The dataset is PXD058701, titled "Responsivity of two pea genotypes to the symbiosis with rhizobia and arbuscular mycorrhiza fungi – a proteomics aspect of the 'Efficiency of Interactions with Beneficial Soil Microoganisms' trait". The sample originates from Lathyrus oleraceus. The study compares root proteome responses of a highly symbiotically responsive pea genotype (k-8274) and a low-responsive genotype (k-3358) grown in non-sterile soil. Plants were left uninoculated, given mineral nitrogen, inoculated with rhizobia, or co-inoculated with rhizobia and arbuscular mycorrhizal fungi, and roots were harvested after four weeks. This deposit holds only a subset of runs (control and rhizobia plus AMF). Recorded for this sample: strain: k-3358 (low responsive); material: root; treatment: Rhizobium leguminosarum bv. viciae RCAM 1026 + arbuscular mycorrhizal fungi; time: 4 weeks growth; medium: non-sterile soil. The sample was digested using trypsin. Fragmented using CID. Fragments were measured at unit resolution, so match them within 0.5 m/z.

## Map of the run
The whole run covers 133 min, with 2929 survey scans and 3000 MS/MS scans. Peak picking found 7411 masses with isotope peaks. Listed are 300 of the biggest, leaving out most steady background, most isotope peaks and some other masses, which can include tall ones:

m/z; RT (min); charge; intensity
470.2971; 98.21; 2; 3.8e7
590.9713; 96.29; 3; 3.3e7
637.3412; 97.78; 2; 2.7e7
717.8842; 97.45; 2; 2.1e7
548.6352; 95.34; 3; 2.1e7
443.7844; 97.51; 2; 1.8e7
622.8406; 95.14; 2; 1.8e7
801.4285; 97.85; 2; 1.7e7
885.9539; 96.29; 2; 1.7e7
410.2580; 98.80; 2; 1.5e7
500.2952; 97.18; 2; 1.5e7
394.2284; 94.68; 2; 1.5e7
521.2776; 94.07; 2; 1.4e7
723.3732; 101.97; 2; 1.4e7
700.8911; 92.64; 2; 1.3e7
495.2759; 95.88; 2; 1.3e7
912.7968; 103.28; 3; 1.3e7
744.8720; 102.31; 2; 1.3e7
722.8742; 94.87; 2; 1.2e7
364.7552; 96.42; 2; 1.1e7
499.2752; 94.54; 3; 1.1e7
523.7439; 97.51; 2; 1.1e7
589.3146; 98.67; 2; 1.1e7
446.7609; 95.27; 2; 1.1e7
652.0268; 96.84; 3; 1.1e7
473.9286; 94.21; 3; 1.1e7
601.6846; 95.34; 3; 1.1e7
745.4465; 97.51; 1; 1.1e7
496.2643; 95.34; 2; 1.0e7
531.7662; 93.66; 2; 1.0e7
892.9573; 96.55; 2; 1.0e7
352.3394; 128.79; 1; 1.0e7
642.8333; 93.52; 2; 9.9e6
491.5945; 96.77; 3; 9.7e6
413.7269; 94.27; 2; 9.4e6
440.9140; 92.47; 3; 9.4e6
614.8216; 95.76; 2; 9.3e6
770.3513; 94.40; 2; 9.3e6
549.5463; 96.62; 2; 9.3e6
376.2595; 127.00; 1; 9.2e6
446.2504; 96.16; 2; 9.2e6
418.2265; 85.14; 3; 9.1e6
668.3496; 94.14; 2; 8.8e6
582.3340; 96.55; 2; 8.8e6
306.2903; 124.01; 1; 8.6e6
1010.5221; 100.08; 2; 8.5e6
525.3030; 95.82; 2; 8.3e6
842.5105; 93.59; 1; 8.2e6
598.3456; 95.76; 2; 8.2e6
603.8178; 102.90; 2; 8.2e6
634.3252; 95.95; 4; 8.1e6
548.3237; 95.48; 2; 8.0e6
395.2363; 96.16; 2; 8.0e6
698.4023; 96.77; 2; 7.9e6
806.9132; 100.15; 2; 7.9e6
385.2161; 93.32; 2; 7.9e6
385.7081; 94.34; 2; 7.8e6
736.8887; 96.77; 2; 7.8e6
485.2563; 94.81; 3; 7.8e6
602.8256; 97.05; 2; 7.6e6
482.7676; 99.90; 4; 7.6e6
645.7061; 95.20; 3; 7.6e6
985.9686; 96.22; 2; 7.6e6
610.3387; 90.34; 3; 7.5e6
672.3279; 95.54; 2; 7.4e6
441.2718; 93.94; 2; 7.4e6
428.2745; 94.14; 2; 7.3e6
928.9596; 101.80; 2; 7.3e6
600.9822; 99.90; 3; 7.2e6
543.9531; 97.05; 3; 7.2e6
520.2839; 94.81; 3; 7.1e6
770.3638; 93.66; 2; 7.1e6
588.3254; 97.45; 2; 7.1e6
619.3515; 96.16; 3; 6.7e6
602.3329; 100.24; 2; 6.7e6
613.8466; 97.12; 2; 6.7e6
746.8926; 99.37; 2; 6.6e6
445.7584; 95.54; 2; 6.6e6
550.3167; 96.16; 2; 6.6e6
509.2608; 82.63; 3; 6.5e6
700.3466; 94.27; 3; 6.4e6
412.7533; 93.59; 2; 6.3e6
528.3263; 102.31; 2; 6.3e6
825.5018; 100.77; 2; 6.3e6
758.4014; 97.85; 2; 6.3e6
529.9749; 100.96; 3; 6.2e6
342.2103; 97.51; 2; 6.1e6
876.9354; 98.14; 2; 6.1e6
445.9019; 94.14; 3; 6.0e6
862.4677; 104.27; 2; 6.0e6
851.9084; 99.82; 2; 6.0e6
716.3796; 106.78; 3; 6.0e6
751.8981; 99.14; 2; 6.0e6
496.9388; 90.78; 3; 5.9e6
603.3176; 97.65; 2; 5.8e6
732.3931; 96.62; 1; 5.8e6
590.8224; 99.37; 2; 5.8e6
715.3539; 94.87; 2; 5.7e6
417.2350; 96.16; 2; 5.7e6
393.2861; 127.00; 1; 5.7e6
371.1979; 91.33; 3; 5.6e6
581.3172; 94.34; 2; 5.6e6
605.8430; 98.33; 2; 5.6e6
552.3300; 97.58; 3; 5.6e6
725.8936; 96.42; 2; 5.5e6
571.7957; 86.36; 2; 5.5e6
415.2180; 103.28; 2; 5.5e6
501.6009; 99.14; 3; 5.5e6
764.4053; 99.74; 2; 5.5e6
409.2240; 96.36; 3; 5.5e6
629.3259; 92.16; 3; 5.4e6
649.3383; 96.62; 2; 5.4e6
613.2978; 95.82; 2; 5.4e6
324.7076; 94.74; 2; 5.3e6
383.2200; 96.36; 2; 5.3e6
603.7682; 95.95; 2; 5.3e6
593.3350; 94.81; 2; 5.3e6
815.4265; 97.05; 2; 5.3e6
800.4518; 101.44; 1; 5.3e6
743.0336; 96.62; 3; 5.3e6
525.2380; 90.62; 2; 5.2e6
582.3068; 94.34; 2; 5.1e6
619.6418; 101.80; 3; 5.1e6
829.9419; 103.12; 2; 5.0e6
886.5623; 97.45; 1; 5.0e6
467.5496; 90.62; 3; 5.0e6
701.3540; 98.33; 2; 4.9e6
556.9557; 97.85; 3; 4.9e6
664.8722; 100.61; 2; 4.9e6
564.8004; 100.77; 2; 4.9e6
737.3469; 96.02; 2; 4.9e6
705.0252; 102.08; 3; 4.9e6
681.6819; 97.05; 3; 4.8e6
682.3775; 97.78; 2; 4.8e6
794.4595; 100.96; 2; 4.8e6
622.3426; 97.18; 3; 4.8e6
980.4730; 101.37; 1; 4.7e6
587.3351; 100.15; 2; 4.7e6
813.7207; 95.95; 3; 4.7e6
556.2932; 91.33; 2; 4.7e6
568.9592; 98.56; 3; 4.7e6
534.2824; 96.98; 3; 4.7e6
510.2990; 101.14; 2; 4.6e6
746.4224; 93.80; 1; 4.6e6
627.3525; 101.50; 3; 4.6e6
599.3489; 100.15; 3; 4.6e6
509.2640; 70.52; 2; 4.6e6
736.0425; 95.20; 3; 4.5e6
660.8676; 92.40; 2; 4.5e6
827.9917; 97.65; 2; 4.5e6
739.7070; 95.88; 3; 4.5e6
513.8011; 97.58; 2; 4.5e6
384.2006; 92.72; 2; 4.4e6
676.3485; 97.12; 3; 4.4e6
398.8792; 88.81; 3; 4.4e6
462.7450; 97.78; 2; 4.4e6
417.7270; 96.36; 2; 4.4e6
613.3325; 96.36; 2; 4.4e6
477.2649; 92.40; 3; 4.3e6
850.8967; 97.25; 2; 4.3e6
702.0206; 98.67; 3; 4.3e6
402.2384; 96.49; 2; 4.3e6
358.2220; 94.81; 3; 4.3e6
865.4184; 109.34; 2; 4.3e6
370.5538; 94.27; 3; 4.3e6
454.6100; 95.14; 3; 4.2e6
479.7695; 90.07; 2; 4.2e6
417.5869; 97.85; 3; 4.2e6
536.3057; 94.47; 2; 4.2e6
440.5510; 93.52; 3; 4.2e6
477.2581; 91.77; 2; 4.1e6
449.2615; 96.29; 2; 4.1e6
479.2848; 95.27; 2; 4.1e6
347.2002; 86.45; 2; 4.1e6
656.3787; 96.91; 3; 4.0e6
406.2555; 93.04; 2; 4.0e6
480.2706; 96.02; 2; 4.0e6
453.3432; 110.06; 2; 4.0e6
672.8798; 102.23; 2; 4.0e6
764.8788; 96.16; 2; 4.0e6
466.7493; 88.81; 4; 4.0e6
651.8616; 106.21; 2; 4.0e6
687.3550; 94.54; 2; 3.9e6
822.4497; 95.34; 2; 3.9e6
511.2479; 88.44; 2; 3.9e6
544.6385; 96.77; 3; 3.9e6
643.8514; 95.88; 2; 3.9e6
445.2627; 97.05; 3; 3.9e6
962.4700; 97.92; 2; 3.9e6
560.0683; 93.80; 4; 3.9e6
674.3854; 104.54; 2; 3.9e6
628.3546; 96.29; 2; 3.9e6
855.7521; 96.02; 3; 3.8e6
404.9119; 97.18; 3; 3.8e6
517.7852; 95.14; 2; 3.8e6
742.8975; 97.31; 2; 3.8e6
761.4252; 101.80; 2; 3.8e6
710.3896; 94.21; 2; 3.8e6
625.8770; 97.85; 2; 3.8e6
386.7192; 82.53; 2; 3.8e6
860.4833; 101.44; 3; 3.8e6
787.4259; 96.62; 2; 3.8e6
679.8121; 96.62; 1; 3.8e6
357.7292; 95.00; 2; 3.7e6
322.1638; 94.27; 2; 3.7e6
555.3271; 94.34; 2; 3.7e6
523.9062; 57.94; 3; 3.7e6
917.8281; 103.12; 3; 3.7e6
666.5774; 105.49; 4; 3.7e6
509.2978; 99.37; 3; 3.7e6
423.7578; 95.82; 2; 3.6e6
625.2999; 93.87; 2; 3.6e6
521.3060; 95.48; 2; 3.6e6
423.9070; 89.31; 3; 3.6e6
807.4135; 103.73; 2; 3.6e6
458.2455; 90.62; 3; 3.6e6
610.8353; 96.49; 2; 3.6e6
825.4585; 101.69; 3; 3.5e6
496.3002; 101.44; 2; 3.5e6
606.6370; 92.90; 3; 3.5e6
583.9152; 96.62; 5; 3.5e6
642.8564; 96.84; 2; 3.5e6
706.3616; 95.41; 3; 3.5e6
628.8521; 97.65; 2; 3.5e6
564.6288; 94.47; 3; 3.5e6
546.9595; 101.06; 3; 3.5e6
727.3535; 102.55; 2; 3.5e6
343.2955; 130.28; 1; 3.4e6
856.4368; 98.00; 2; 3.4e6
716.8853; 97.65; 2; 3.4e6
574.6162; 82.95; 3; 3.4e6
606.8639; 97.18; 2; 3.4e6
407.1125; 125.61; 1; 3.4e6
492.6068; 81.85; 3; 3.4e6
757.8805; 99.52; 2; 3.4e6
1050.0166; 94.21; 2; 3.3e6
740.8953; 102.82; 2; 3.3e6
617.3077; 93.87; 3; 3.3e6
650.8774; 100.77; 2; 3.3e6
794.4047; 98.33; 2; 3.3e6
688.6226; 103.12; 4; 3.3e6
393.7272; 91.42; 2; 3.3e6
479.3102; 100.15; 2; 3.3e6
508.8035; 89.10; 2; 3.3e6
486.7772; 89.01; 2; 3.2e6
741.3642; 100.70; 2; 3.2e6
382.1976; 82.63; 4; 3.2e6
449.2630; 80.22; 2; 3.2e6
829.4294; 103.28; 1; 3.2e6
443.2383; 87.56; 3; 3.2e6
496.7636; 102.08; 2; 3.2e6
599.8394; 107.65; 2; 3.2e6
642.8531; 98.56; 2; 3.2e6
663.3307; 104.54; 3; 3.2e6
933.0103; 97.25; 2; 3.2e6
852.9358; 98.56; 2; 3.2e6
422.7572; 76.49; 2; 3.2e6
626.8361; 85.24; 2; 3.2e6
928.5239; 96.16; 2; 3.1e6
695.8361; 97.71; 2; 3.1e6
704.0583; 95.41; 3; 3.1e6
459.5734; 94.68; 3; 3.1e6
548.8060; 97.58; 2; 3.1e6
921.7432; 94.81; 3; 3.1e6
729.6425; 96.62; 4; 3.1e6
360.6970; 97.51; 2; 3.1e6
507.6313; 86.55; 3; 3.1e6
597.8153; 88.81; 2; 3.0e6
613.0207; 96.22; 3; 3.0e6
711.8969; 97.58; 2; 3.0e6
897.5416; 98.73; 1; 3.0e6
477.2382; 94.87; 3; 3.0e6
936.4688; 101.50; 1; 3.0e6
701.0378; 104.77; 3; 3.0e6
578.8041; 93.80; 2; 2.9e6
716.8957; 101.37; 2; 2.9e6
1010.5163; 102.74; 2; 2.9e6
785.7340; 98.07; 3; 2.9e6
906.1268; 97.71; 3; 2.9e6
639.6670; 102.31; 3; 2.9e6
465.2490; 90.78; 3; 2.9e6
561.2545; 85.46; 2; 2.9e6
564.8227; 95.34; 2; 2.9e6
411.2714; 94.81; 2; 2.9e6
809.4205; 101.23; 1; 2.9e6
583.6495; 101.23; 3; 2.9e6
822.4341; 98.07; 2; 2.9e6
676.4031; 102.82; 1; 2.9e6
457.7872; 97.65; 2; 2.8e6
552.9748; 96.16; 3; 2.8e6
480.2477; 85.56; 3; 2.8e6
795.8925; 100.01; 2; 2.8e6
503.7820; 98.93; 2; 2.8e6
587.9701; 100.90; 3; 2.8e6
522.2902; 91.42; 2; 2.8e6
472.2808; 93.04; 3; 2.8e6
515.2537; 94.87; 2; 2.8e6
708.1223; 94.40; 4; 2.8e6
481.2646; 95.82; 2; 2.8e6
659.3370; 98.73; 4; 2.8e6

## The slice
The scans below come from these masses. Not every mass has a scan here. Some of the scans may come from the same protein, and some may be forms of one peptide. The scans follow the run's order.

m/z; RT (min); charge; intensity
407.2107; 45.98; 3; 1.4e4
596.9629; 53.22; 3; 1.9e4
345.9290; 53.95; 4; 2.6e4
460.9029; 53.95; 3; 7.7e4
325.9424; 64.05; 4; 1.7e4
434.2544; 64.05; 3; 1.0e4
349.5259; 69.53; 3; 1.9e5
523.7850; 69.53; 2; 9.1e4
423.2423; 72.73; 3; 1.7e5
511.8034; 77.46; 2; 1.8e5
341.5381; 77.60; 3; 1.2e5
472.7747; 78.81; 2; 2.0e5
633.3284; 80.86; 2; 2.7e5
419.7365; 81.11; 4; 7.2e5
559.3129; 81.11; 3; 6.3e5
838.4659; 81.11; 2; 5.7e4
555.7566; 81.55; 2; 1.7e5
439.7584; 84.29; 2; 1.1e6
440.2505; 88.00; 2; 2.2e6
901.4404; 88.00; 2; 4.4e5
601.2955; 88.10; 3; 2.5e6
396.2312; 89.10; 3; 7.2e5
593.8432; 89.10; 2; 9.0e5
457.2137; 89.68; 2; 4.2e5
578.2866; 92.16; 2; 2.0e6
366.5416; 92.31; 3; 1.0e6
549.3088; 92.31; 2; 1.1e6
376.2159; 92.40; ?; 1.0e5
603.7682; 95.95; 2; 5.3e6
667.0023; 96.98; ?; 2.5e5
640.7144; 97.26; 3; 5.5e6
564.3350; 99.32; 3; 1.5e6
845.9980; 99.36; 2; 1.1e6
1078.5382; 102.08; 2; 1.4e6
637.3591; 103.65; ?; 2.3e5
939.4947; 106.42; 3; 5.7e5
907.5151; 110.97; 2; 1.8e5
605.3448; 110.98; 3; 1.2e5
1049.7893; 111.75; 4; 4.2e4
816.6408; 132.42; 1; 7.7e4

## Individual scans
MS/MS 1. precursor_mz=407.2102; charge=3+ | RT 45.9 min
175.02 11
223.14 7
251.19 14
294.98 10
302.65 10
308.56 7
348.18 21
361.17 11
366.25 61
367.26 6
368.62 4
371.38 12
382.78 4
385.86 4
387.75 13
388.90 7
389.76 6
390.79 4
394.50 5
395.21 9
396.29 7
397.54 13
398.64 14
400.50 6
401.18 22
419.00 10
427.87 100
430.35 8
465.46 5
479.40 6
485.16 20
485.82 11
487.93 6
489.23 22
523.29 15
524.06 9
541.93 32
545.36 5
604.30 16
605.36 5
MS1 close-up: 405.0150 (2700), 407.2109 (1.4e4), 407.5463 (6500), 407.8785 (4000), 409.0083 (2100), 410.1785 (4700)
Putative peptide: HIDLHDKADR, probability 0.99
Ions assigned:
y1	175.02
a2	223.14
b2	251.19
y5²⁺	302.65
b5²⁺	308.56
b3-H2O	348.18
y3	361.17
b6²⁺ or b3	366.25
y6²⁺	371.38
prec-H2O³⁺	401.18
y7²⁺	427.87
b7²⁺	430.35
b4	479.40
y8²⁺	485.16
y4	489.23
b9²⁺	523.29
y9²⁺	541.93
y5	604.30
y5 iso1	605.36

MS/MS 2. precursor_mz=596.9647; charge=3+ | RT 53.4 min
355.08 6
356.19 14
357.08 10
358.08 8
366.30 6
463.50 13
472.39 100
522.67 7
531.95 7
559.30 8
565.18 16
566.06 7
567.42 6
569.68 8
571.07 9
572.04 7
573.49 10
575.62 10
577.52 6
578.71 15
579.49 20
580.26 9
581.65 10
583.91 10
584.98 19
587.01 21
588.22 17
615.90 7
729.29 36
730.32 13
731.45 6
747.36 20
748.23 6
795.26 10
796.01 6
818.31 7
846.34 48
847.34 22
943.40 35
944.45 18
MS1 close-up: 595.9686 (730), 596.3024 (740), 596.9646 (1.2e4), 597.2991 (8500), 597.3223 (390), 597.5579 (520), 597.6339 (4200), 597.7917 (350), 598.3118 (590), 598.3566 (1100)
Putative peptide: RAESDTSVPDAANKAEK, probability 0.90
Ions assigned:
y7²⁺	366.30
y9²⁺ or b9²⁺	472.39
b5	559.30
b11²⁺ or y11²⁺	565.18
y12²⁺	615.90
b7-H2O	729.29
b7-H2O iso1	730.32
b7	747.36
b7 iso1	748.23
y8 or b8	846.34
y9 or b9	943.40

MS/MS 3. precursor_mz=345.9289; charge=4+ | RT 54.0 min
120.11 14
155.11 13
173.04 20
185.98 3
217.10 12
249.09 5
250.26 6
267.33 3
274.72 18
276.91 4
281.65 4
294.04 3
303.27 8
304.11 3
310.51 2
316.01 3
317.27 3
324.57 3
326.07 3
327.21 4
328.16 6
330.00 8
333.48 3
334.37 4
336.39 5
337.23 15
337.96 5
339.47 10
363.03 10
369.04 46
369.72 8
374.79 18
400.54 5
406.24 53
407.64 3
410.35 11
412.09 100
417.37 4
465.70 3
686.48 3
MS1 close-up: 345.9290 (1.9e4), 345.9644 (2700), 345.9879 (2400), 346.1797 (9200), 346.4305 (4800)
Putative peptide: LRYDRDAQTSR, probability 0.90
Ions assigned:
b3²⁺	217.10
b4²⁺	274.72
y5²⁺	281.65
y6²⁺	339.47
y3	363.03
b6²⁺	410.35

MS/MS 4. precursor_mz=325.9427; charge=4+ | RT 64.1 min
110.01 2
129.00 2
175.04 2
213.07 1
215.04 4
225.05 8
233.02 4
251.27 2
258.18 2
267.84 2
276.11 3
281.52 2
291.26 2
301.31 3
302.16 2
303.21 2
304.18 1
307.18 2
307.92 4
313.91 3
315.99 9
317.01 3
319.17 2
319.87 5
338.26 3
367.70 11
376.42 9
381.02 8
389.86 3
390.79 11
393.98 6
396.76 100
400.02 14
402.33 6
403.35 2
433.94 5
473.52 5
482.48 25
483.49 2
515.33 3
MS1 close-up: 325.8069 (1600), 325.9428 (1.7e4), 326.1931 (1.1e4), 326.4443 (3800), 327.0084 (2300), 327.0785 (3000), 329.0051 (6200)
Putative peptide: LSHPDHVLVKR, probability 0.99
Ions assigned:
y2	303.21
y5²⁺	307.92
y8-H2O³⁺	315.99
b3	338.26
y9³⁺ or y6-NH3²⁺	367.70
y6²⁺ or b10³⁺	376.42
y10-H2O³⁺	390.79
y10³⁺	396.76
y3	402.33
y3 iso1	403.35
y7²⁺	433.94
y8²⁺	482.48
y4	515.33

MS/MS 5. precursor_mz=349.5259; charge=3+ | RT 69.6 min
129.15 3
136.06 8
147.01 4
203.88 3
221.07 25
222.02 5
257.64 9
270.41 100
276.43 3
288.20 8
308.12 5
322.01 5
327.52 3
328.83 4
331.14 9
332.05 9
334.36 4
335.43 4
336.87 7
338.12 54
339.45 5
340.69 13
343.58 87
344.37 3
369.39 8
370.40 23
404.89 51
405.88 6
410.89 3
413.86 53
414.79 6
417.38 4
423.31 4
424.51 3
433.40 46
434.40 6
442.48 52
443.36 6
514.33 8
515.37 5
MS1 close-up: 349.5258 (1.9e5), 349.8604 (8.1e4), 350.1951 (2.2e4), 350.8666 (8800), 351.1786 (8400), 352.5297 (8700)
Putative peptide: YGSPKPEIR, probability 0.99
Ions assigned:
imm(Y)	136.06
b2	221.07
y4²⁺	257.64
y2	288.20
b3	308.12
prec-H2O³⁺	343.58
y6²⁺	370.40
y7²⁺	413.86
y3	417.38
y8²⁺	442.48
y4	514.33

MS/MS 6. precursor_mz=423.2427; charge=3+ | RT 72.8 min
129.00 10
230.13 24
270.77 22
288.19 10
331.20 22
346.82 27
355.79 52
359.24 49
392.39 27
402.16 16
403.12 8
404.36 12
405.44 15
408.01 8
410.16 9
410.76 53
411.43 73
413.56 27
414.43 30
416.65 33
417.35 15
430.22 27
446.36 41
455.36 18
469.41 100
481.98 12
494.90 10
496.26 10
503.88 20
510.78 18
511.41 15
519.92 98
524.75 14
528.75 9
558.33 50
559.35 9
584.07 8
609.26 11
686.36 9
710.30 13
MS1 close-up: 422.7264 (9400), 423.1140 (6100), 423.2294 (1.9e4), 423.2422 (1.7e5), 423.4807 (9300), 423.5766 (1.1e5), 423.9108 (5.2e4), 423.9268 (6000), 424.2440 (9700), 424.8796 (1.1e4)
Putative peptide: TKTPGPGAQAALR, probability 0.99
Ions assigned:
b2	230.13
y2	288.19
b3	331.20
b8-H2O²⁺	346.82
b8²⁺	355.79
y3	359.24
y8²⁺	392.39
b9-H2O²⁺	410.76
prec-H2O³⁺	417.35
y4	430.22
b10-H2O²⁺	446.36
b10²⁺	455.36
y10²⁺	469.41
b11-H2O²⁺	481.98
y11²⁺	519.92
y5	558.33
y5 iso1	559.35
y12²⁺	584.07
y7	686.36
b8	710.30

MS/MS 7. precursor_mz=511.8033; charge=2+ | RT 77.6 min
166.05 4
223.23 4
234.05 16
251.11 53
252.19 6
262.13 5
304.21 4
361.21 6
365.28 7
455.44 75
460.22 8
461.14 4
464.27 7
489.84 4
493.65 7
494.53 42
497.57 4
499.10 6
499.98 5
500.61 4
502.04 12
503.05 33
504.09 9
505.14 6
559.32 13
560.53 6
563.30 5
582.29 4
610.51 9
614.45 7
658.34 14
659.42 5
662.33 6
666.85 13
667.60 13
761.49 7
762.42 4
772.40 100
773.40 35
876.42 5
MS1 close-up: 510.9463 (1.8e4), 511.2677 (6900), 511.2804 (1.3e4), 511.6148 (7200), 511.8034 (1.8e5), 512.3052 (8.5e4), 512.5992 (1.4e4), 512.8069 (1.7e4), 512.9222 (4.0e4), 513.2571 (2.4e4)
Putative peptide: IHNVVVVDK, probability 0.99
Ions assigned:
a2	223.23
b2-NH3	234.05
b2	251.11
y2	262.13
y3	361.21
b3	365.28
y8²⁺	455.44
y4	460.22
b4	464.27
prec-H2O²⁺	503.05
y5	559.32
b5	563.30
y6	658.34
y6 iso1	659.42
b6	662.33
b7	761.49
y7	772.40
y7 iso1	773.40
b8	876.42

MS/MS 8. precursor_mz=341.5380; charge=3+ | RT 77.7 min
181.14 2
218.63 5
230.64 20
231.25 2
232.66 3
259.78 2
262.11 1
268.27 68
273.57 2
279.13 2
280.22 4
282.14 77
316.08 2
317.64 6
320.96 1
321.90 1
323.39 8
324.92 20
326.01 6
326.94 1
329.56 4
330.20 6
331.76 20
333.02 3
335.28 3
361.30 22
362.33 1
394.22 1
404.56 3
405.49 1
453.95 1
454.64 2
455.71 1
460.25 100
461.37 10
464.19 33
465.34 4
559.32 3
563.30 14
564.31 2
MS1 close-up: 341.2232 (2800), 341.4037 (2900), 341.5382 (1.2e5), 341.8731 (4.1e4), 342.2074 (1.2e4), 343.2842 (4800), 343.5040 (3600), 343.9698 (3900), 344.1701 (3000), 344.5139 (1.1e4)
Same neutral mass as scan 7, at another charge and at about the same time. The peaks in common include that scan's b4, b5, y3, y4 and y5.
Putative peptide: IHNVVVVDK, probability 0.99
Ions assigned:
y3²⁺	181.14
y4²⁺	230.64
b4²⁺	232.66
y5²⁺	280.22
b5²⁺	282.14
b6²⁺	331.76
y3	361.30
y3 iso1	362.33
y4	460.25
y4 iso1	461.37
b4	464.19
b4 iso1	465.34
y5	559.32
b5	563.30
b5 iso1	564.31

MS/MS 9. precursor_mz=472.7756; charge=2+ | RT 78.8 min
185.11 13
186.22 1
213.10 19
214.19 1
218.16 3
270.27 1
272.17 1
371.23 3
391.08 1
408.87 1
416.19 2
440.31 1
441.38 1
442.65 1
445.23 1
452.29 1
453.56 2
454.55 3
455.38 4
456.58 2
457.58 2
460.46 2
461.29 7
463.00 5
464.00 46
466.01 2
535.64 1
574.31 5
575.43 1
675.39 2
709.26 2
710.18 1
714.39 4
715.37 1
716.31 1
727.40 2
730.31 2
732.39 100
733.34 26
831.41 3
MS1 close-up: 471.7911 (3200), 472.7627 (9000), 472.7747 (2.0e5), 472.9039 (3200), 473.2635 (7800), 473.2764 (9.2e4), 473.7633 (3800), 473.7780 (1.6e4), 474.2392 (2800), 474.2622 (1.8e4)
Putative peptide: IVGTLNEAK, probability 0.99
Ions assigned:
a2	185.11
b2	213.10
y2	218.16
b4	371.23
y8²⁺	416.19
y4	461.29
prec-H2O²⁺	464.00
y5	574.31
y5 iso1	575.43
y6	675.39
y7-H2O	714.39
y7	732.39
y7 iso1	733.34
y8	831.41

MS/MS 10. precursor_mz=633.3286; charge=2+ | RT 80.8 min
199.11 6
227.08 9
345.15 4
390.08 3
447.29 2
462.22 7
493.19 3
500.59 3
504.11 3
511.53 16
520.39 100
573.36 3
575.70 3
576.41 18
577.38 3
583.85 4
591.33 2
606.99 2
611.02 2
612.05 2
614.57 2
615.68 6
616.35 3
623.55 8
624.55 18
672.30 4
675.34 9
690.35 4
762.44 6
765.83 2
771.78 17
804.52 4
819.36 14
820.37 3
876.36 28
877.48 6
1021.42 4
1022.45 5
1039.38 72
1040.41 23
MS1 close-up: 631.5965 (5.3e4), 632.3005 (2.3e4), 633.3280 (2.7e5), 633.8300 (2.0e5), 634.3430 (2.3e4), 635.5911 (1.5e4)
Putative peptide: IIYGGSVNGGNSK, probability 0.99
Ions assigned:
a2	199.11
b2	227.08
b3	390.08
b4	447.29
y5	462.22
b5	504.11
y11-H2O²⁺	511.53
y11²⁺	520.39
b6-H2O	573.36
y6	576.41
y6 iso1	577.38
b6	591.33
prec-H2O²⁺	624.55
b7-H2O	672.30
y7	675.34
b7	690.35
y8	762.44
b8	804.52
y9	819.36
y9 iso1	820.37
y10	876.36
y10 iso1	877.48
y11-H2O	1021.42
y11-NH3	1022.45
y11	1039.38
y11 iso1	1040.41

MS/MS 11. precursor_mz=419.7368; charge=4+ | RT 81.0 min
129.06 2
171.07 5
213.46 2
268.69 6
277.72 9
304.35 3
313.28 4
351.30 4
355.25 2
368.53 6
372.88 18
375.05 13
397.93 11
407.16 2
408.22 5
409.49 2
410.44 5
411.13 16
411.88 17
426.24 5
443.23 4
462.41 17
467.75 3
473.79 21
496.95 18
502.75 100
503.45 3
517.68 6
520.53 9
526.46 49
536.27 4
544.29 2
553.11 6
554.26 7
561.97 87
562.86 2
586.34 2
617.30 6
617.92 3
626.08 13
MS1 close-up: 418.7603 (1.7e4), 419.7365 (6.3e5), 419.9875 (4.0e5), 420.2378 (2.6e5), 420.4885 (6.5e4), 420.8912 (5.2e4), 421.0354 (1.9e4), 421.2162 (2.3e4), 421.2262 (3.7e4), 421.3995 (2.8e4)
Putative peptide: VASPAQAQEVHAALRK, probability 0.99
Ions assigned:
y1-H2O	129.06
b2	171.07
b6²⁺	277.72
b4	355.25
y10³⁺	375.05
y7²⁺	397.93
b5-H2O	408.22
b5	426.24
y8²⁺	462.41
y13³⁺	473.79
y14³⁺	502.75
y9²⁺	526.46
b6-H2O	536.27
b6	554.26
y10²⁺	561.97
y11²⁺	626.08

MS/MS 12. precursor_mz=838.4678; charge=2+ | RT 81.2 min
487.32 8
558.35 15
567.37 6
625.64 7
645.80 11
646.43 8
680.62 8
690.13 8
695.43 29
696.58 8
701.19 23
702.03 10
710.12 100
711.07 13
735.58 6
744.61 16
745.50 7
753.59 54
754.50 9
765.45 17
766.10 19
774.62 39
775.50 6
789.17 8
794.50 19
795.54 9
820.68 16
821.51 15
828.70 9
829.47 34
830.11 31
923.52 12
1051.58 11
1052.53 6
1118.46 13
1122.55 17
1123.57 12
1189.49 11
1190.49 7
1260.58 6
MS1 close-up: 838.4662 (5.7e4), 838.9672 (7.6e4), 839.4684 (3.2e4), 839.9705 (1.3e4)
Putative peptide: VASPAQAQEVHAALRK, probability 0.99
Ions assigned:
y4	487.32
y5	558.35
y6	695.43
y6 iso1	696.58
y13²⁺	710.12
y14-H2O²⁺	744.61
y14²⁺	753.59
b15²⁺	765.45
y15²⁺	789.17
y7	794.50
y7 iso1	795.54
prec-H2O²⁺	829.47
y8	923.52
y9	1051.58
y9 iso1	1052.53
b11	1118.46
y10	1122.55
y10 iso1	1123.57
b12	1189.49
b12 iso1	1190.49
b13	1260.58

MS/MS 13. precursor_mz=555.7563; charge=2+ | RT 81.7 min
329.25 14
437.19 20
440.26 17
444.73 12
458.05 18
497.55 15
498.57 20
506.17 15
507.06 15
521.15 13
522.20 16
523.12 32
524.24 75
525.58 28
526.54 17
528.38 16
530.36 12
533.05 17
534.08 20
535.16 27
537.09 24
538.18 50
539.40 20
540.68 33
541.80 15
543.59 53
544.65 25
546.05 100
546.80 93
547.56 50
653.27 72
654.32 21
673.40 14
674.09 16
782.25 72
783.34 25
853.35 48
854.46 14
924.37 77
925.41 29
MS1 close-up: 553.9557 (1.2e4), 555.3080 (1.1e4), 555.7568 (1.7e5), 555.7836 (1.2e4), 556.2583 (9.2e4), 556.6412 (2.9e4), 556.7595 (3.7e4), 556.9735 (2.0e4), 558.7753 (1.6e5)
Putative peptide: VSAAEESFDR, probability 0.99
Ions assigned:
b4	329.25
y3	437.19
b5-H2O	440.26
y4-H2O or y9²⁺	506.17
y4	524.24
prec-H2O²⁺	546.80
y5	653.27
y5 iso1	654.32
y6	782.25
y6 iso1	783.34
y7	853.35
y7 iso1	854.46
y8	924.37
y8 iso1	925.41

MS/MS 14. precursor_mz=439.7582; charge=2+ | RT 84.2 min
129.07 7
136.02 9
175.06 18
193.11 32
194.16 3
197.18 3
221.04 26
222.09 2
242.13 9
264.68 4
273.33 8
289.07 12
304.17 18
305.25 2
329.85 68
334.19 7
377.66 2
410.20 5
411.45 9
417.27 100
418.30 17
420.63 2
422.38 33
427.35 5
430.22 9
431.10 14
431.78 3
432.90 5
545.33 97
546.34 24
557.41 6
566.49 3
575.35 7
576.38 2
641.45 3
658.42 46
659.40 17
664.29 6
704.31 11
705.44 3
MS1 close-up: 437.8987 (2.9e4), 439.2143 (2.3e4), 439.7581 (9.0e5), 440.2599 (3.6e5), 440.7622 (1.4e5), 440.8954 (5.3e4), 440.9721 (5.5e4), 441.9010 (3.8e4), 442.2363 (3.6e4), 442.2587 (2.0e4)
Putative peptide: GYLKIER, probability 0.99
Ions assigned:
imm(Y)	136.02
y1	175.06
a2	193.11
b2	221.04
y4²⁺	273.33
y2	304.17
y5²⁺	329.85
b3	334.19
y6²⁺	411.45
y3	417.27
y3 iso1	418.30
y4	545.33
y4 iso1	546.34
b5-H2O	557.41
b5	575.35
b5 iso1	576.38
y5-NH3	641.45
y5	658.42
y5 iso1	659.40
b6	704.31
b6 iso1	705.44

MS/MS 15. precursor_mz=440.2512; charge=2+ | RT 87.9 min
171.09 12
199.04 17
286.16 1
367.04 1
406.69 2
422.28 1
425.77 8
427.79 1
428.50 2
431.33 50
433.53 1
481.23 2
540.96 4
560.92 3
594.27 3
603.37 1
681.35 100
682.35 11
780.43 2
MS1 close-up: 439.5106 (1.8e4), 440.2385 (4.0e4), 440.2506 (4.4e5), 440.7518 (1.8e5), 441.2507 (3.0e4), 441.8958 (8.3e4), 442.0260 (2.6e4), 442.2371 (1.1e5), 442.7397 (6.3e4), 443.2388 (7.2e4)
Putative peptide: VVSINGYK, probability 0.99
Ions assigned:
a2	171.09
b2	199.04
b3	286.16
prec-H2O²⁺	431.33
y5	594.27
y6	681.35
y6 iso1	682.35

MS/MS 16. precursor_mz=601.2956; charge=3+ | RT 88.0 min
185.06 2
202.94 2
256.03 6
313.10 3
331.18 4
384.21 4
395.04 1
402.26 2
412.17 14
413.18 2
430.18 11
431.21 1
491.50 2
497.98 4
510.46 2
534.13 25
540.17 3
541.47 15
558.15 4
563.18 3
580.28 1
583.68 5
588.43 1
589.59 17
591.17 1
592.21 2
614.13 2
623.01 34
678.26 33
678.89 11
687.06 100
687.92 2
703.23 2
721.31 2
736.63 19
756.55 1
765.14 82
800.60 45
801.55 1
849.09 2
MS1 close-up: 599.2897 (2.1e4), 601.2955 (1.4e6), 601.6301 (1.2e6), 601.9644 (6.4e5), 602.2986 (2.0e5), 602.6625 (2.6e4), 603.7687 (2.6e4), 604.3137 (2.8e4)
Putative peptide: DSAGVQYSPTLQAHAEK, probability 0.90
Ions assigned:
b3-H2O	256.03
b4-H2O	313.10
b4	331.18
a5	402.26
b5-H2O	412.17
b5-H2O iso1	413.18
b5	430.18
b5 iso1	431.21
y9²⁺	497.98
y14³⁺	510.46
y15³⁺	534.13
b6-H2O	540.17
y10²⁺	541.47
b6	558.15
y16³⁺	563.18
y11²⁺	623.01
y12²⁺	687.06
y13²⁺	736.63
y14²⁺	765.14
y15²⁺	800.60

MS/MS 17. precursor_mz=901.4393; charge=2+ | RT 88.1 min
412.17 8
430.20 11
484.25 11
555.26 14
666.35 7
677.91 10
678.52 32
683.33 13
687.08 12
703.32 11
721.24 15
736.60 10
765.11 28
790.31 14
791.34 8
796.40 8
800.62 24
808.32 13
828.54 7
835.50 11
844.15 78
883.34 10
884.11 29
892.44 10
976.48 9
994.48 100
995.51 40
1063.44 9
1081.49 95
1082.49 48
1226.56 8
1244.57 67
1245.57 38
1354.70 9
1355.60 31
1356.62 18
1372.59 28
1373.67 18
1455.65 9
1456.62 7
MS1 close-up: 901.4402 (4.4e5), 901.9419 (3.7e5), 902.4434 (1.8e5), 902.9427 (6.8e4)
Same neutral mass as scan 16, at another charge and at about the same time. The peaks in common include that scan's b5, y12²⁺, y13²⁺, y14²⁺ and y15²⁺.
Putative peptide: DSAGVQYSPTLQAHAEK, probability 0.99
Ions assigned:
b5-H2O	412.17
b5	430.20
y4	484.25
y5	555.26
y6-NH3	666.35
y12-H2O²⁺	677.91
y6	683.33
y12²⁺	687.08
b7-H2O	703.32
b7	721.24
y13²⁺	736.60
y14²⁺	765.11
b8-H2O	790.31
b8-H2O iso1	791.34
y7	796.40
y15²⁺	800.62
b8	808.32
b16²⁺	828.54
y16²⁺	844.15
prec-H2O²⁺	892.44
y9-H2O	976.48
y9	994.48
y9 iso1	995.51
y10-H2O	1063.44
y10	1081.49
y10 iso1	1082.49
y11-H2O	1226.56
y11	1244.57
y11 iso1	1245.57
y12-H2O	1354.70
y12-NH3	1355.60
y12-NH3 iso1	1356.62
y12	1372.59
y12 iso1	1373.67
b14	1455.65
b14 iso1	1456.62

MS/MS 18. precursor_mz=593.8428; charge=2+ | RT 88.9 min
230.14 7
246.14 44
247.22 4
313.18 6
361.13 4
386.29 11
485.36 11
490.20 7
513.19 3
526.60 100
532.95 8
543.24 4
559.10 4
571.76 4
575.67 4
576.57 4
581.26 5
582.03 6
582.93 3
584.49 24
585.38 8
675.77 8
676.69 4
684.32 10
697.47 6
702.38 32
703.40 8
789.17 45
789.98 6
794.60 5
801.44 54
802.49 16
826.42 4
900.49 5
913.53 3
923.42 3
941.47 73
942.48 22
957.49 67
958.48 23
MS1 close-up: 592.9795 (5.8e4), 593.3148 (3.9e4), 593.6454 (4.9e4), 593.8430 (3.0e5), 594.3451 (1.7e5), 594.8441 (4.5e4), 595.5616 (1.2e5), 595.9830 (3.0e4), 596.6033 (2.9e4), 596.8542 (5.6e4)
Putative peptide: TKGVVVLEDAR, probability 0.99
Ions assigned:
b2	230.14
y2	246.14
y3	361.13
b4	386.29
b5	485.36
y4	490.20
y10²⁺	543.24
b6	584.49
b6 iso1	585.38
y6-H2O	684.32
b7	697.47
y6	702.38
y6 iso1	703.40
y7	801.44
y7 iso1	802.49
b8	826.42
y8	900.49
a9	913.53
b9-H2O	923.42
b9	941.47
b9 iso1	942.48
y9	957.49
y9 iso1	958.48

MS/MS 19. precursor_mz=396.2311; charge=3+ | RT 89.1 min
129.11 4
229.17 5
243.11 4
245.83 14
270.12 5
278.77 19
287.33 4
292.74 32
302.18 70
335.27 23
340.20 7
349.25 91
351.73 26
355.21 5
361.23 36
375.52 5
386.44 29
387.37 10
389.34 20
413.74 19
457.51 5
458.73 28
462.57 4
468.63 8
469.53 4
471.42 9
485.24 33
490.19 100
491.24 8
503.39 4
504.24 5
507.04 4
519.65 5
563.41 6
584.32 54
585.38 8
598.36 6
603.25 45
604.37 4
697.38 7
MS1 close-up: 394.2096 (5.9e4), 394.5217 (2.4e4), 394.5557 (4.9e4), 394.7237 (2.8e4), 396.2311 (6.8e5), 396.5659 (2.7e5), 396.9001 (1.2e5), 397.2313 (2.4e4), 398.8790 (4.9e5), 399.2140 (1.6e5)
Same neutral mass as scan 18, at another charge and at about the same time. Recurring here: scan 18's b5, b6, b7, y3 and y4.
Putative peptide: TKGVVVLEDAR, probability 0.99
Ions assigned:
y2-NH3	229.17
b5²⁺	243.11
y4²⁺	245.83
b3-NH3	270.12
b6²⁺	292.74
y5²⁺	302.18
b7-H2O²⁺	340.20
b7²⁺	349.25
y6²⁺	351.73
y3	361.23
b8²⁺	413.74
b9²⁺	471.42
b5	485.24
y4	490.19
y4 iso1	491.24
b6	584.32
b6 iso1	585.38
y5	603.25
y5 iso1	604.37
b7	697.38

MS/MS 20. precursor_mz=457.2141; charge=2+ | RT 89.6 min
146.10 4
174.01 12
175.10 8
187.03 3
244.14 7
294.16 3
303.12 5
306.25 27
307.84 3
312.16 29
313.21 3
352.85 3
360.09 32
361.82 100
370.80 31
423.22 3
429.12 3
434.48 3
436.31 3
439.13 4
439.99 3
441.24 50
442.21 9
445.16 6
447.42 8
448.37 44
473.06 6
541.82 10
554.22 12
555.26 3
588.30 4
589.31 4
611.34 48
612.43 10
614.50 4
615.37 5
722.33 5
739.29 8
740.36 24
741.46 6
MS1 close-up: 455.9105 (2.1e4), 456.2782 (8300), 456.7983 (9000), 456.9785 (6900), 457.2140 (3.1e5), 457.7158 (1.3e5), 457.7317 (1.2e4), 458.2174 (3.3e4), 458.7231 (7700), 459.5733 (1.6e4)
Putative peptide: [Acetyl]-MEGIEHR, probability 0.99
Ions assigned:
a1	146.10
b1	174.01
y1	175.10
y2-H2O	294.16
b2	303.12
y5²⁺	306.25
y2	312.16
b3	360.09
y6-H2O²⁺	361.82
y6²⁺	370.80
y3-H2O	423.22
y3	441.24
y3 iso1	442.21
a4	445.16
prec-H2O²⁺	448.37
b4	473.06
y4	554.22
y4 iso1	555.26
y5	611.34
y5 iso1	612.43
y6-H2O	722.33
b6	739.29
y6	740.36
y6 iso1	741.46

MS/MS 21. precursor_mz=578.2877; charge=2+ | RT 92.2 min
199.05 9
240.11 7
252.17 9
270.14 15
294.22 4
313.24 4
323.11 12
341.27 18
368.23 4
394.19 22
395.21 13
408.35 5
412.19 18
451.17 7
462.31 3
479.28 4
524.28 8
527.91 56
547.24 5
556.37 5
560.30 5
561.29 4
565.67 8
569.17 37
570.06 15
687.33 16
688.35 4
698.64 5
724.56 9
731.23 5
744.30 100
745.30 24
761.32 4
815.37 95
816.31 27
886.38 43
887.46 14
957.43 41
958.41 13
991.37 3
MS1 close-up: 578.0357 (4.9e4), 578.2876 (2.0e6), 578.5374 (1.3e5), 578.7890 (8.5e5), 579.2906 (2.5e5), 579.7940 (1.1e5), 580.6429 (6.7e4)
Putative peptide: TPAAAGYETFK, probability 0.99
Ions assigned:
b2	199.05
b3-H2O	252.17
b3	270.14
y2	294.22
a4	313.24
b4-H2O	323.11
b4	341.27
b5-H2O	394.19
y3	395.21
y7²⁺	408.35
b5	412.19
b6-H2O	451.17
y9²⁺	479.28
y4	524.28
y10²⁺	527.91
prec-H2O²⁺	569.17
y5	687.33
y5 iso1	688.35
y6	744.30
y6 iso1	745.30
b8	761.32
y7	815.37
y7 iso1	816.31
y8	886.38
y8 iso1	887.46
y9	957.43
y9 iso1	958.41
b10-H2O	991.37

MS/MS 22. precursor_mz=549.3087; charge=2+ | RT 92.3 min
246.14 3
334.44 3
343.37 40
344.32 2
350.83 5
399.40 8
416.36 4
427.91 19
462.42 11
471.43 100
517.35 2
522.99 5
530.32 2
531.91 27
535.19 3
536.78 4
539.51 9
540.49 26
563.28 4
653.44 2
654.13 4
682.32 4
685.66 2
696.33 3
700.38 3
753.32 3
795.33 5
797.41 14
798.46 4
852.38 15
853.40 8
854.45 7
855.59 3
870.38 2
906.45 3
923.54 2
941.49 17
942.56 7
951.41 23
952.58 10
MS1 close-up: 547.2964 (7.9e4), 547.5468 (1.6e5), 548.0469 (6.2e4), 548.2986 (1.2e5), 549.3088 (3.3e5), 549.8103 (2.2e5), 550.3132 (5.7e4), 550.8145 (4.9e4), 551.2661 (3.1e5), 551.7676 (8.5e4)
Putative peptide: GVSGPHFAVVK, probability 0.99
Ions assigned:
y2	246.14
y6²⁺	350.83
y4	416.36
y8²⁺	427.91
y9-H2O²⁺	462.42
y9²⁺	471.43
b6-H2O	517.35
b6	535.19
prec-H2O²⁺	540.49
y5	563.28
b7	682.32
y6	700.38
b8	753.32
y7	797.41
y7 iso1	798.46
b9	852.38
b9 iso1	853.40
y9	941.49
y9 iso1	942.56
b10	951.41
b10 iso1	952.58

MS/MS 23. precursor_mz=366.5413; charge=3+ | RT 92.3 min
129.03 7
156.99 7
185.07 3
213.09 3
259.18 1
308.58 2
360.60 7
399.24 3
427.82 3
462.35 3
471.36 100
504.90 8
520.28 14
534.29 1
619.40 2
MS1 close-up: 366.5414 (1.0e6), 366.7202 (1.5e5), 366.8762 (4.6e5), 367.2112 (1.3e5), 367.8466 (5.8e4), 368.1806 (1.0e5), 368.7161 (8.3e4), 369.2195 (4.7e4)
Putative peptide: GVSGPHFAVVK, probability 0.90
Ions assigned:
b2	156.99
prec-H2O³⁺	360.60
y8²⁺	427.82
y9-H2O²⁺	462.35
y9²⁺	471.36

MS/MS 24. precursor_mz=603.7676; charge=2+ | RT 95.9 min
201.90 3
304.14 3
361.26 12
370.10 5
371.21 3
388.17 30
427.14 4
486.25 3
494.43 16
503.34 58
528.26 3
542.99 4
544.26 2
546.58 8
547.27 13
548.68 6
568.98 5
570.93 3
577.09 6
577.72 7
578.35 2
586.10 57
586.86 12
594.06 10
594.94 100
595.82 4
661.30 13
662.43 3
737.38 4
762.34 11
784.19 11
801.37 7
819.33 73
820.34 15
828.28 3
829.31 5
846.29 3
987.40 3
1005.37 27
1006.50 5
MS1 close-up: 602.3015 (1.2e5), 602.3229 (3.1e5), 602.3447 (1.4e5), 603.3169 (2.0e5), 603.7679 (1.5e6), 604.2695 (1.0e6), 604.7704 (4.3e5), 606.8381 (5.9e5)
Putative peptide: NSWGTNWGER, probability 0.99
Ions assigned:
y2	304.14
y3	361.26
b3-H2O	370.10
b3	388.17
b4-H2O	427.14
y8-H2O²⁺	494.43
y8²⁺	503.34
b5-H2O	528.26
y9²⁺	546.58
y4	547.27
prec-H2O²⁺	594.94
y5	661.30
y5 iso1	662.43
y6	762.34
y7-H2O	801.37
y7	819.33
y7 iso1	820.34
b7-H2O	828.28
b7-NH3	829.31
b7	846.29
y8-H2O	987.40
y8	1005.37
y8 iso1	1006.50

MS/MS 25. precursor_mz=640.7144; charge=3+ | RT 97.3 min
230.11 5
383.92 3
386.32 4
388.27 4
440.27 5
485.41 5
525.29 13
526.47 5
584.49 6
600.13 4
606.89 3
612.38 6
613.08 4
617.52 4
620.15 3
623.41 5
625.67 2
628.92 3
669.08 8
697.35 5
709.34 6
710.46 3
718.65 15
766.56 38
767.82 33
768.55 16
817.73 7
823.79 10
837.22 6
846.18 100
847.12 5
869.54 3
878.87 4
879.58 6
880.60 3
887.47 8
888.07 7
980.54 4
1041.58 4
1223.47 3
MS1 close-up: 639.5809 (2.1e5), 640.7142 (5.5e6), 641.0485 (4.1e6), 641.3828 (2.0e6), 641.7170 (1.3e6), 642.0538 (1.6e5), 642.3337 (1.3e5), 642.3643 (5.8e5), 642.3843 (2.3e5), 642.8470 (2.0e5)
Putative peptide: TKGVVVLGDATLGAIHIQK, probability 0.99
Ions assigned:
b2	230.11
b4	386.32
y3	388.27
b5	485.41
y4	525.29
b6	584.49
y12²⁺	612.38
y13²⁺	669.08
b7	697.35
y14²⁺	718.65
y7	766.56
y15²⁺	767.82
y16²⁺	817.73
b17²⁺	823.79
y17²⁺	846.18
b9	869.54
y8	879.58
y8 iso1	880.60
b18²⁺	887.47
y9	980.54
b11	1041.58

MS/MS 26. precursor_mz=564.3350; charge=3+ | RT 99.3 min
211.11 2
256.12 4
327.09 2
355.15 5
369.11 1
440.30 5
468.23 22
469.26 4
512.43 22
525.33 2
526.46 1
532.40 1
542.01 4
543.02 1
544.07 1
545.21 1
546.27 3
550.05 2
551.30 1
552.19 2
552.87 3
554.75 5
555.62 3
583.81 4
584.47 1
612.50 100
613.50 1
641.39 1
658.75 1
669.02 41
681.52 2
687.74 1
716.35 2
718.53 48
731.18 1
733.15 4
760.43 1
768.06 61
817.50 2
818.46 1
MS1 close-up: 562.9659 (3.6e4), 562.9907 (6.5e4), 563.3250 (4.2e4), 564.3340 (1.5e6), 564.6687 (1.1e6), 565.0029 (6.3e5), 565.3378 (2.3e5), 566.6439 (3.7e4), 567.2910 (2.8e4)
Compared with scan 25, the neutral mass is about 229.14 Da lighter. The peaks in common include that scan's y12²⁺, y13²⁺, y14²⁺, y15²⁺ and y16²⁺. Shifted by that mass: scan 25's b5 to 256.12 (b3 here), b7 to 468.23 (b5 here).
Putative peptide: GVVVLGDATLGAIHIQK, probability 0.99
Ions assigned:
b3	256.12
b5	468.23
b5 iso1	469.26
y15³⁺	512.43
y12²⁺	612.50
y13²⁺	669.02
y14²⁺	718.53
y15²⁺	768.06
y16²⁺	817.50

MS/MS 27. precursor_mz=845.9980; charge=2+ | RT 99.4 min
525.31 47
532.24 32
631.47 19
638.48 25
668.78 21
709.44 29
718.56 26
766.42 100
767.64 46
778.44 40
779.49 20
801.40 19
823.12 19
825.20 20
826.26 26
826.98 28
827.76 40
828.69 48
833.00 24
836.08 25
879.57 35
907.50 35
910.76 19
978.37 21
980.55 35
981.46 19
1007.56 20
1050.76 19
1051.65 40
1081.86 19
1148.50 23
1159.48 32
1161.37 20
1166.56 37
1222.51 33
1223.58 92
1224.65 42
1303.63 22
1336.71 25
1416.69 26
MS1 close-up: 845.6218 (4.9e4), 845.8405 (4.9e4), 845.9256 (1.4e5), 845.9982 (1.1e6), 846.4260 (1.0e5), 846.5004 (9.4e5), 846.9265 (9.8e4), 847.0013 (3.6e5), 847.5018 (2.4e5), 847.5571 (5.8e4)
Relative to scan 25, this peptide measures about 229.14 Da lighter. Shared peaks include scan 25's y7, y8, y9, y13²⁺ and y14²⁺.
Putative peptide: GVVVLGDATLGAIHIQK, probability 0.99
Ions assigned:
y4 or b6	525.31
y5	638.48
y13²⁺	668.78
y6	709.44
y14²⁺	718.56
y7	766.42
y8	879.57
b10-H2O	907.50
y9	980.55
y9 iso1	981.46
y10	1051.65
b13-H2O or y11-H2O	1148.50
y11	1166.56
y12	1223.58
y12 iso1	1224.65
b14	1303.63
y13	1336.71
b15	1416.69

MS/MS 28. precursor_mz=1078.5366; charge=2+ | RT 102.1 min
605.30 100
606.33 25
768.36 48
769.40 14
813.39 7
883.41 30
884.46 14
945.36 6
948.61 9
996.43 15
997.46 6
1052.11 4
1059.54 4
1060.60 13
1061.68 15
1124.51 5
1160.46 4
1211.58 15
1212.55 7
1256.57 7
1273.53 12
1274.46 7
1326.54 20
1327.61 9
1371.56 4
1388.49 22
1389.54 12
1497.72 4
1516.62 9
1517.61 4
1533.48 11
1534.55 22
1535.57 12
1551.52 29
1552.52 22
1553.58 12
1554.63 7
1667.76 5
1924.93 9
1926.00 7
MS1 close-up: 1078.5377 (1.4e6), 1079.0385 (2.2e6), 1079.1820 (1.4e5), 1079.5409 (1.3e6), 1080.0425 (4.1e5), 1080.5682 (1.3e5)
Putative peptide: FIVENGGLDSQIDYPYLGR, probability 0.99
Ions assigned:
y5	605.30
y5 iso1	606.33
y6	768.36
y6 iso1	769.40
b8-NH3	813.39
y7	883.41
y7 iso1	884.46
b9	945.36
y17²⁺	948.61
y8	996.43
y8 iso1	997.46
y9	1124.51
b11	1160.46
y10	1211.58
y10 iso1	1212.55
b12-NH3	1256.57
b12	1273.53
b12 iso1	1274.46
y11	1326.54
y11 iso1	1327.61
b13-NH3	1371.56
b13	1388.49
b13 iso1	1389.54
b14-NH3	1534.55
b14-NH3 iso1	1535.57
b14	1551.52
b14 iso1	1552.52
y15	1667.76
b17	1924.93
b17 iso1	1926.00

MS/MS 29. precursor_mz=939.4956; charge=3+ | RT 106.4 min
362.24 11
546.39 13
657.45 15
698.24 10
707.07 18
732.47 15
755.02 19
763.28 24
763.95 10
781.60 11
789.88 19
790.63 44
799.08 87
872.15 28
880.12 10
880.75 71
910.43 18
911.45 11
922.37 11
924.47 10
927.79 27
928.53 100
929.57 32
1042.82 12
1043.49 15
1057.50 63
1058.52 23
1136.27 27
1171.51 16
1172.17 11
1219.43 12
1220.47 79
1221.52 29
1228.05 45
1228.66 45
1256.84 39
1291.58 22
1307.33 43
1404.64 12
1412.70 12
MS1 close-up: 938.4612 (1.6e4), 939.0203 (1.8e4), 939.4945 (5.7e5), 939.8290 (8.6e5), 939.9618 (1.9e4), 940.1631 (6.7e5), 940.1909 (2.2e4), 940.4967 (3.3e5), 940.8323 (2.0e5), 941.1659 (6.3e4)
Putative peptide: AIADKVSNWDNVVLAYEPVWAIGTGK, probability 0.99
Ions assigned:
y4	362.24
y6	546.39
b12²⁺	657.45
b13-NH3²⁺ or b13-H2O²⁺	698.24
b13²⁺	707.07
y7	732.47
b14²⁺	763.28
b15-H2O²⁺	789.88
b15²⁺	799.08
b16²⁺	880.75
y9-H2O	910.43
y9-H2O iso1	911.45
y9	928.53
y9 iso1	929.57
b19²⁺	1043.49
y10	1057.50
y10 iso1	1058.52
b20²⁺	1136.27
b21²⁺	1171.51
y11	1220.47
y11 iso1	1221.52
b22²⁺	1228.05
b23²⁺	1256.84
y12	1291.58
b24²⁺	1307.33
y13	1404.64
b13	1412.70

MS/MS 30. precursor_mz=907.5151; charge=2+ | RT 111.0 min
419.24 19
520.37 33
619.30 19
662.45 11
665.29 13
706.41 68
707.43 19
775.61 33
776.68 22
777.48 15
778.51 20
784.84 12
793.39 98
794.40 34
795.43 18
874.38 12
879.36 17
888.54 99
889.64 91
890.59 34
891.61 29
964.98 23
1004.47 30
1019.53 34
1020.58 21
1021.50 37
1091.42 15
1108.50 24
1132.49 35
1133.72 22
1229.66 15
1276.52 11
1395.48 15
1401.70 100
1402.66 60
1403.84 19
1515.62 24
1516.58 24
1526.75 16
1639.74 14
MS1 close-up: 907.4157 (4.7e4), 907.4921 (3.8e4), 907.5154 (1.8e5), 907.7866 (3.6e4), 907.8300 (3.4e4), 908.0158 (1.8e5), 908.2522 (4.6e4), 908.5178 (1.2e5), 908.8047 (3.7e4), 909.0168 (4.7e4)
Putative peptide: NLANPTALLLSSVTMLR, probability 0.99
Ions assigned:
y3	419.24
y4	520.37
y5	619.30
b7-NH3	665.29
y6	706.41
y6 iso1	707.43
y7	793.39
y7 iso1	794.40
b10-NH3	1004.47
y9	1019.53
y9 iso1	1020.58
b10	1021.50
b11-NH3	1091.42
b11	1108.50
y10	1132.49
b13-H2O	1276.52
b14	1395.48
y13	1401.70
y13 iso1	1402.66
y14	1515.62
y14 iso1	1516.58
b15	1526.75
b16	1639.74

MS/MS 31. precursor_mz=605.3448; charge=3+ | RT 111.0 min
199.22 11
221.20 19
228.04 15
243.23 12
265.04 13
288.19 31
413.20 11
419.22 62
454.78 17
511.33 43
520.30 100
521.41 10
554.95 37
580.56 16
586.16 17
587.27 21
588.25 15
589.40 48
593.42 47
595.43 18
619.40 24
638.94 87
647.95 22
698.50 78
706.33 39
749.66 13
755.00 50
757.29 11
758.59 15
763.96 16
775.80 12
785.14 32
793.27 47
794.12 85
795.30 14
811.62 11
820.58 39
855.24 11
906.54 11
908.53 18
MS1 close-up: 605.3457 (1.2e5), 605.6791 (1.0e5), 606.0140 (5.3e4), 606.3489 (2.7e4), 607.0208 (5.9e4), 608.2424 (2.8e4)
Same neutral mass as scan 30, in a different charge state and at about the same time. Shared peaks include scan 30's y3, y4, y5, y6 and y7.
Putative peptide: NLANPTALLLSSVTMLR, probability 0.99
Ions assigned:
b2	228.04
y2	288.19
b4	413.20
y3	419.22
b9²⁺	454.78
b10²⁺	511.33
y4	520.30
y4 iso1	521.41
b11²⁺	554.95
b12-H2O²⁺	589.40
y5	619.40
b13-H2O²⁺	638.94
b13²⁺	647.95
b14²⁺	698.50
y6	706.33
b15-H2O²⁺	755.00
y14²⁺	758.59
b15²⁺	763.96
y7	793.27
y15²⁺	794.12
b16-H2O²⁺	811.62
b16²⁺	820.58
y8	906.54
b9	908.53

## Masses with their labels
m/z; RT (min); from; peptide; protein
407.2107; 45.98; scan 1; HIDLHDKADR; Isocitrate dehydrogenase [NAD] catalytic subunit 5 (A0A9D4WP94)
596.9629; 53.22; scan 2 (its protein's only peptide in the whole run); RAESDTSVPDAANKAEK; Damage-control phosphatase ARMT1-like metal-binding domain-containing protein (A0A9D5BJA6) (rests on one peptide)
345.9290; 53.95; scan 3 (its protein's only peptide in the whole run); LRYDRDAQTSR; Fimbrin-5 (A0A9D4VUY1) (rests on one peptide)
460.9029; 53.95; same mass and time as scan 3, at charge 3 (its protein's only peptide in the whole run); LRYDRDAQTSR; Fimbrin-5 (A0A9D4VUY1) (rests on one peptide)
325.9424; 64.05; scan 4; LSHPDHVLVKR; Coatomer subunit epsilon (A0A9D5BNB9)
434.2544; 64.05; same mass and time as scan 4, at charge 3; LSHPDHVLVKR; Coatomer subunit epsilon (A0A9D5BNB9)
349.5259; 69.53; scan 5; YGSPKPEIR; mitochondrial processing peptidase (A0A9D4Y4M4)
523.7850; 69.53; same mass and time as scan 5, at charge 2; YGSPKPEIR; mitochondrial processing peptidase (A0A9D4Y4M4)
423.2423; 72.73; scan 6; TKTPGPGAQAALR; 40S ribosomal protein S14 (A0A9D5H085)
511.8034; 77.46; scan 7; IHNVVVVDK; Basic blue protein (A0A9D4WQ25)
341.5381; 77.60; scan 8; IHNVVVVDK; Basic blue protein (A0A9D4WQ25)
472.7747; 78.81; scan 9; IVGTLNEAK; Triose-phosphate isomerase (A0A9D5ANH2)
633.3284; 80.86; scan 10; IIYGGSVNGGNSK; Triose-phosphate isomerase (A0A9D5ANH2)
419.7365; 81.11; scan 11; VASPAQAQEVHAALRK; Triose-phosphate isomerase (A0A9D5ANH2)
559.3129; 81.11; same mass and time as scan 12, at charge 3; VASPAQAQEVHAALRK; Triose-phosphate isomerase (A0A9D5ANH2)
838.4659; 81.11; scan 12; VASPAQAQEVHAALRK; Triose-phosphate isomerase (A0A9D5ANH2)
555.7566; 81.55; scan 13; VSAAEESFDR; Coatomer subunit epsilon (A0A9D5BNB9)
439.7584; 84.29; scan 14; GYLKIER; Uncharacterized protein (A0A9D4XBA4)
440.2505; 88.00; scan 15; VVSINGYK; Uncharacterized protein (A0A9D4XBA4)
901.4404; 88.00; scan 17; DSAGVQYSPTLQAHAEK; Leghemoglobin-1 (A0A9D4XQT3)
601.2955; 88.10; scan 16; DSAGVQYSPTLQAHAEK; Leghemoglobin-1 (A0A9D4XQT3)
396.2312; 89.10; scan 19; TKGVVVLEDAR; a variant or close relative of Leghemoglobin-1 (A0A9D4XQT3)
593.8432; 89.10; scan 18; TKGVVVLEDAR; a variant or close relative of Leghemoglobin-1 (A0A9D4XQT3)
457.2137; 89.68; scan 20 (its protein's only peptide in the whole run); [Acetyl]-MEGIEHR; soluble epoxide hydrolase (A0A9D4XN92) (rests on one peptide)
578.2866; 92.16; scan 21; TPAAAGYETFK; Basic blue protein (A0A9D4WQ25)
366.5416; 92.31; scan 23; GVSGPHFAVVK; a variant or close relative of Leghemoglobin-1 (A0A9D4XQT3)
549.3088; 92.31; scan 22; GVSGPHFAVVK; a variant or close relative of Leghemoglobin-1 (A0A9D4XQT3)
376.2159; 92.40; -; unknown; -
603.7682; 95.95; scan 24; NSWGTNWGER; Uncharacterized protein (A0A9D4XBA4)
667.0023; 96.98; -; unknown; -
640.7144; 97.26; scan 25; TKGVVVLGDATLGAIHIQK; Leghemoglobin-1 (A0A9D4XQT3)
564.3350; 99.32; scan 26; GVVVLGDATLGAIHIQK; Leghemoglobin-1 (A0A9D4XQT3)
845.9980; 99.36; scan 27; GVVVLGDATLGAIHIQK; Leghemoglobin-1 (A0A9D4XQT3)
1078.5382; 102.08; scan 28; FIVENGGLDSQIDYPYLGR; Uncharacterized protein (A0A9D4XBA4)
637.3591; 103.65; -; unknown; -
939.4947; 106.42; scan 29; AIADKVSNWDNVVLAYEPVWAIGTGK; Triose-phosphate isomerase (A0A9D5ANH2)
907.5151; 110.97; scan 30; NLANPTALLLSSVTMLR; Isocitrate dehydrogenase [NAD] catalytic subunit 5 (A0A9D4WP94)
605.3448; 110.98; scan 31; NLANPTALLLSSVTMLR; Isocitrate dehydrogenase [NAD] catalytic subunit 5 (A0A9D4WP94)
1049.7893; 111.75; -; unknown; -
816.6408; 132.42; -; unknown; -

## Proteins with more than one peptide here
- Scans 1, 30 and 31: 2 peptides of Isocitrate dehydrogenase [NAD] catalytic subunit 5 (KIW84_051503, A0A9D4WP94). These scans cover residues 296-322 of its 358 residues.
- Scans 4 and 13: 2 peptides of Coatomer subunit epsilon (KIW84_014512, A0A9D5BNB9). These scans cover residues 263-283 of its 289 residues.
- Scans 7, 8 and 21: 2 peptides of Basic blue protein (KIW84_052530, A0A9D4WQ25). These scans cover residues 69-77 and 85-95 of its 129 residues.
- Scans 9, 10, 11, 12 and 29: 4 peptides of Triose-phosphate isomerase (KIW84_057850, A0A9D5ANH2). These scans cover residues 23-31, 150-191 and 207-219 of its 252 residues.
- Scans 14, 15, 24 and 28: 4 peptides of Uncharacterized protein (KIW84_042585, A0A9D4XBA4). These scans cover residues 195-213, 226-233 and 301-317 of its 367 residues.
- Scans 16, 17, 18, 19, 22, 23, 25, 26 and 27: 5 peptides of Leghemoglobin-1 (KIW84_030845, A0A9D4XQT3) or of its close relatives.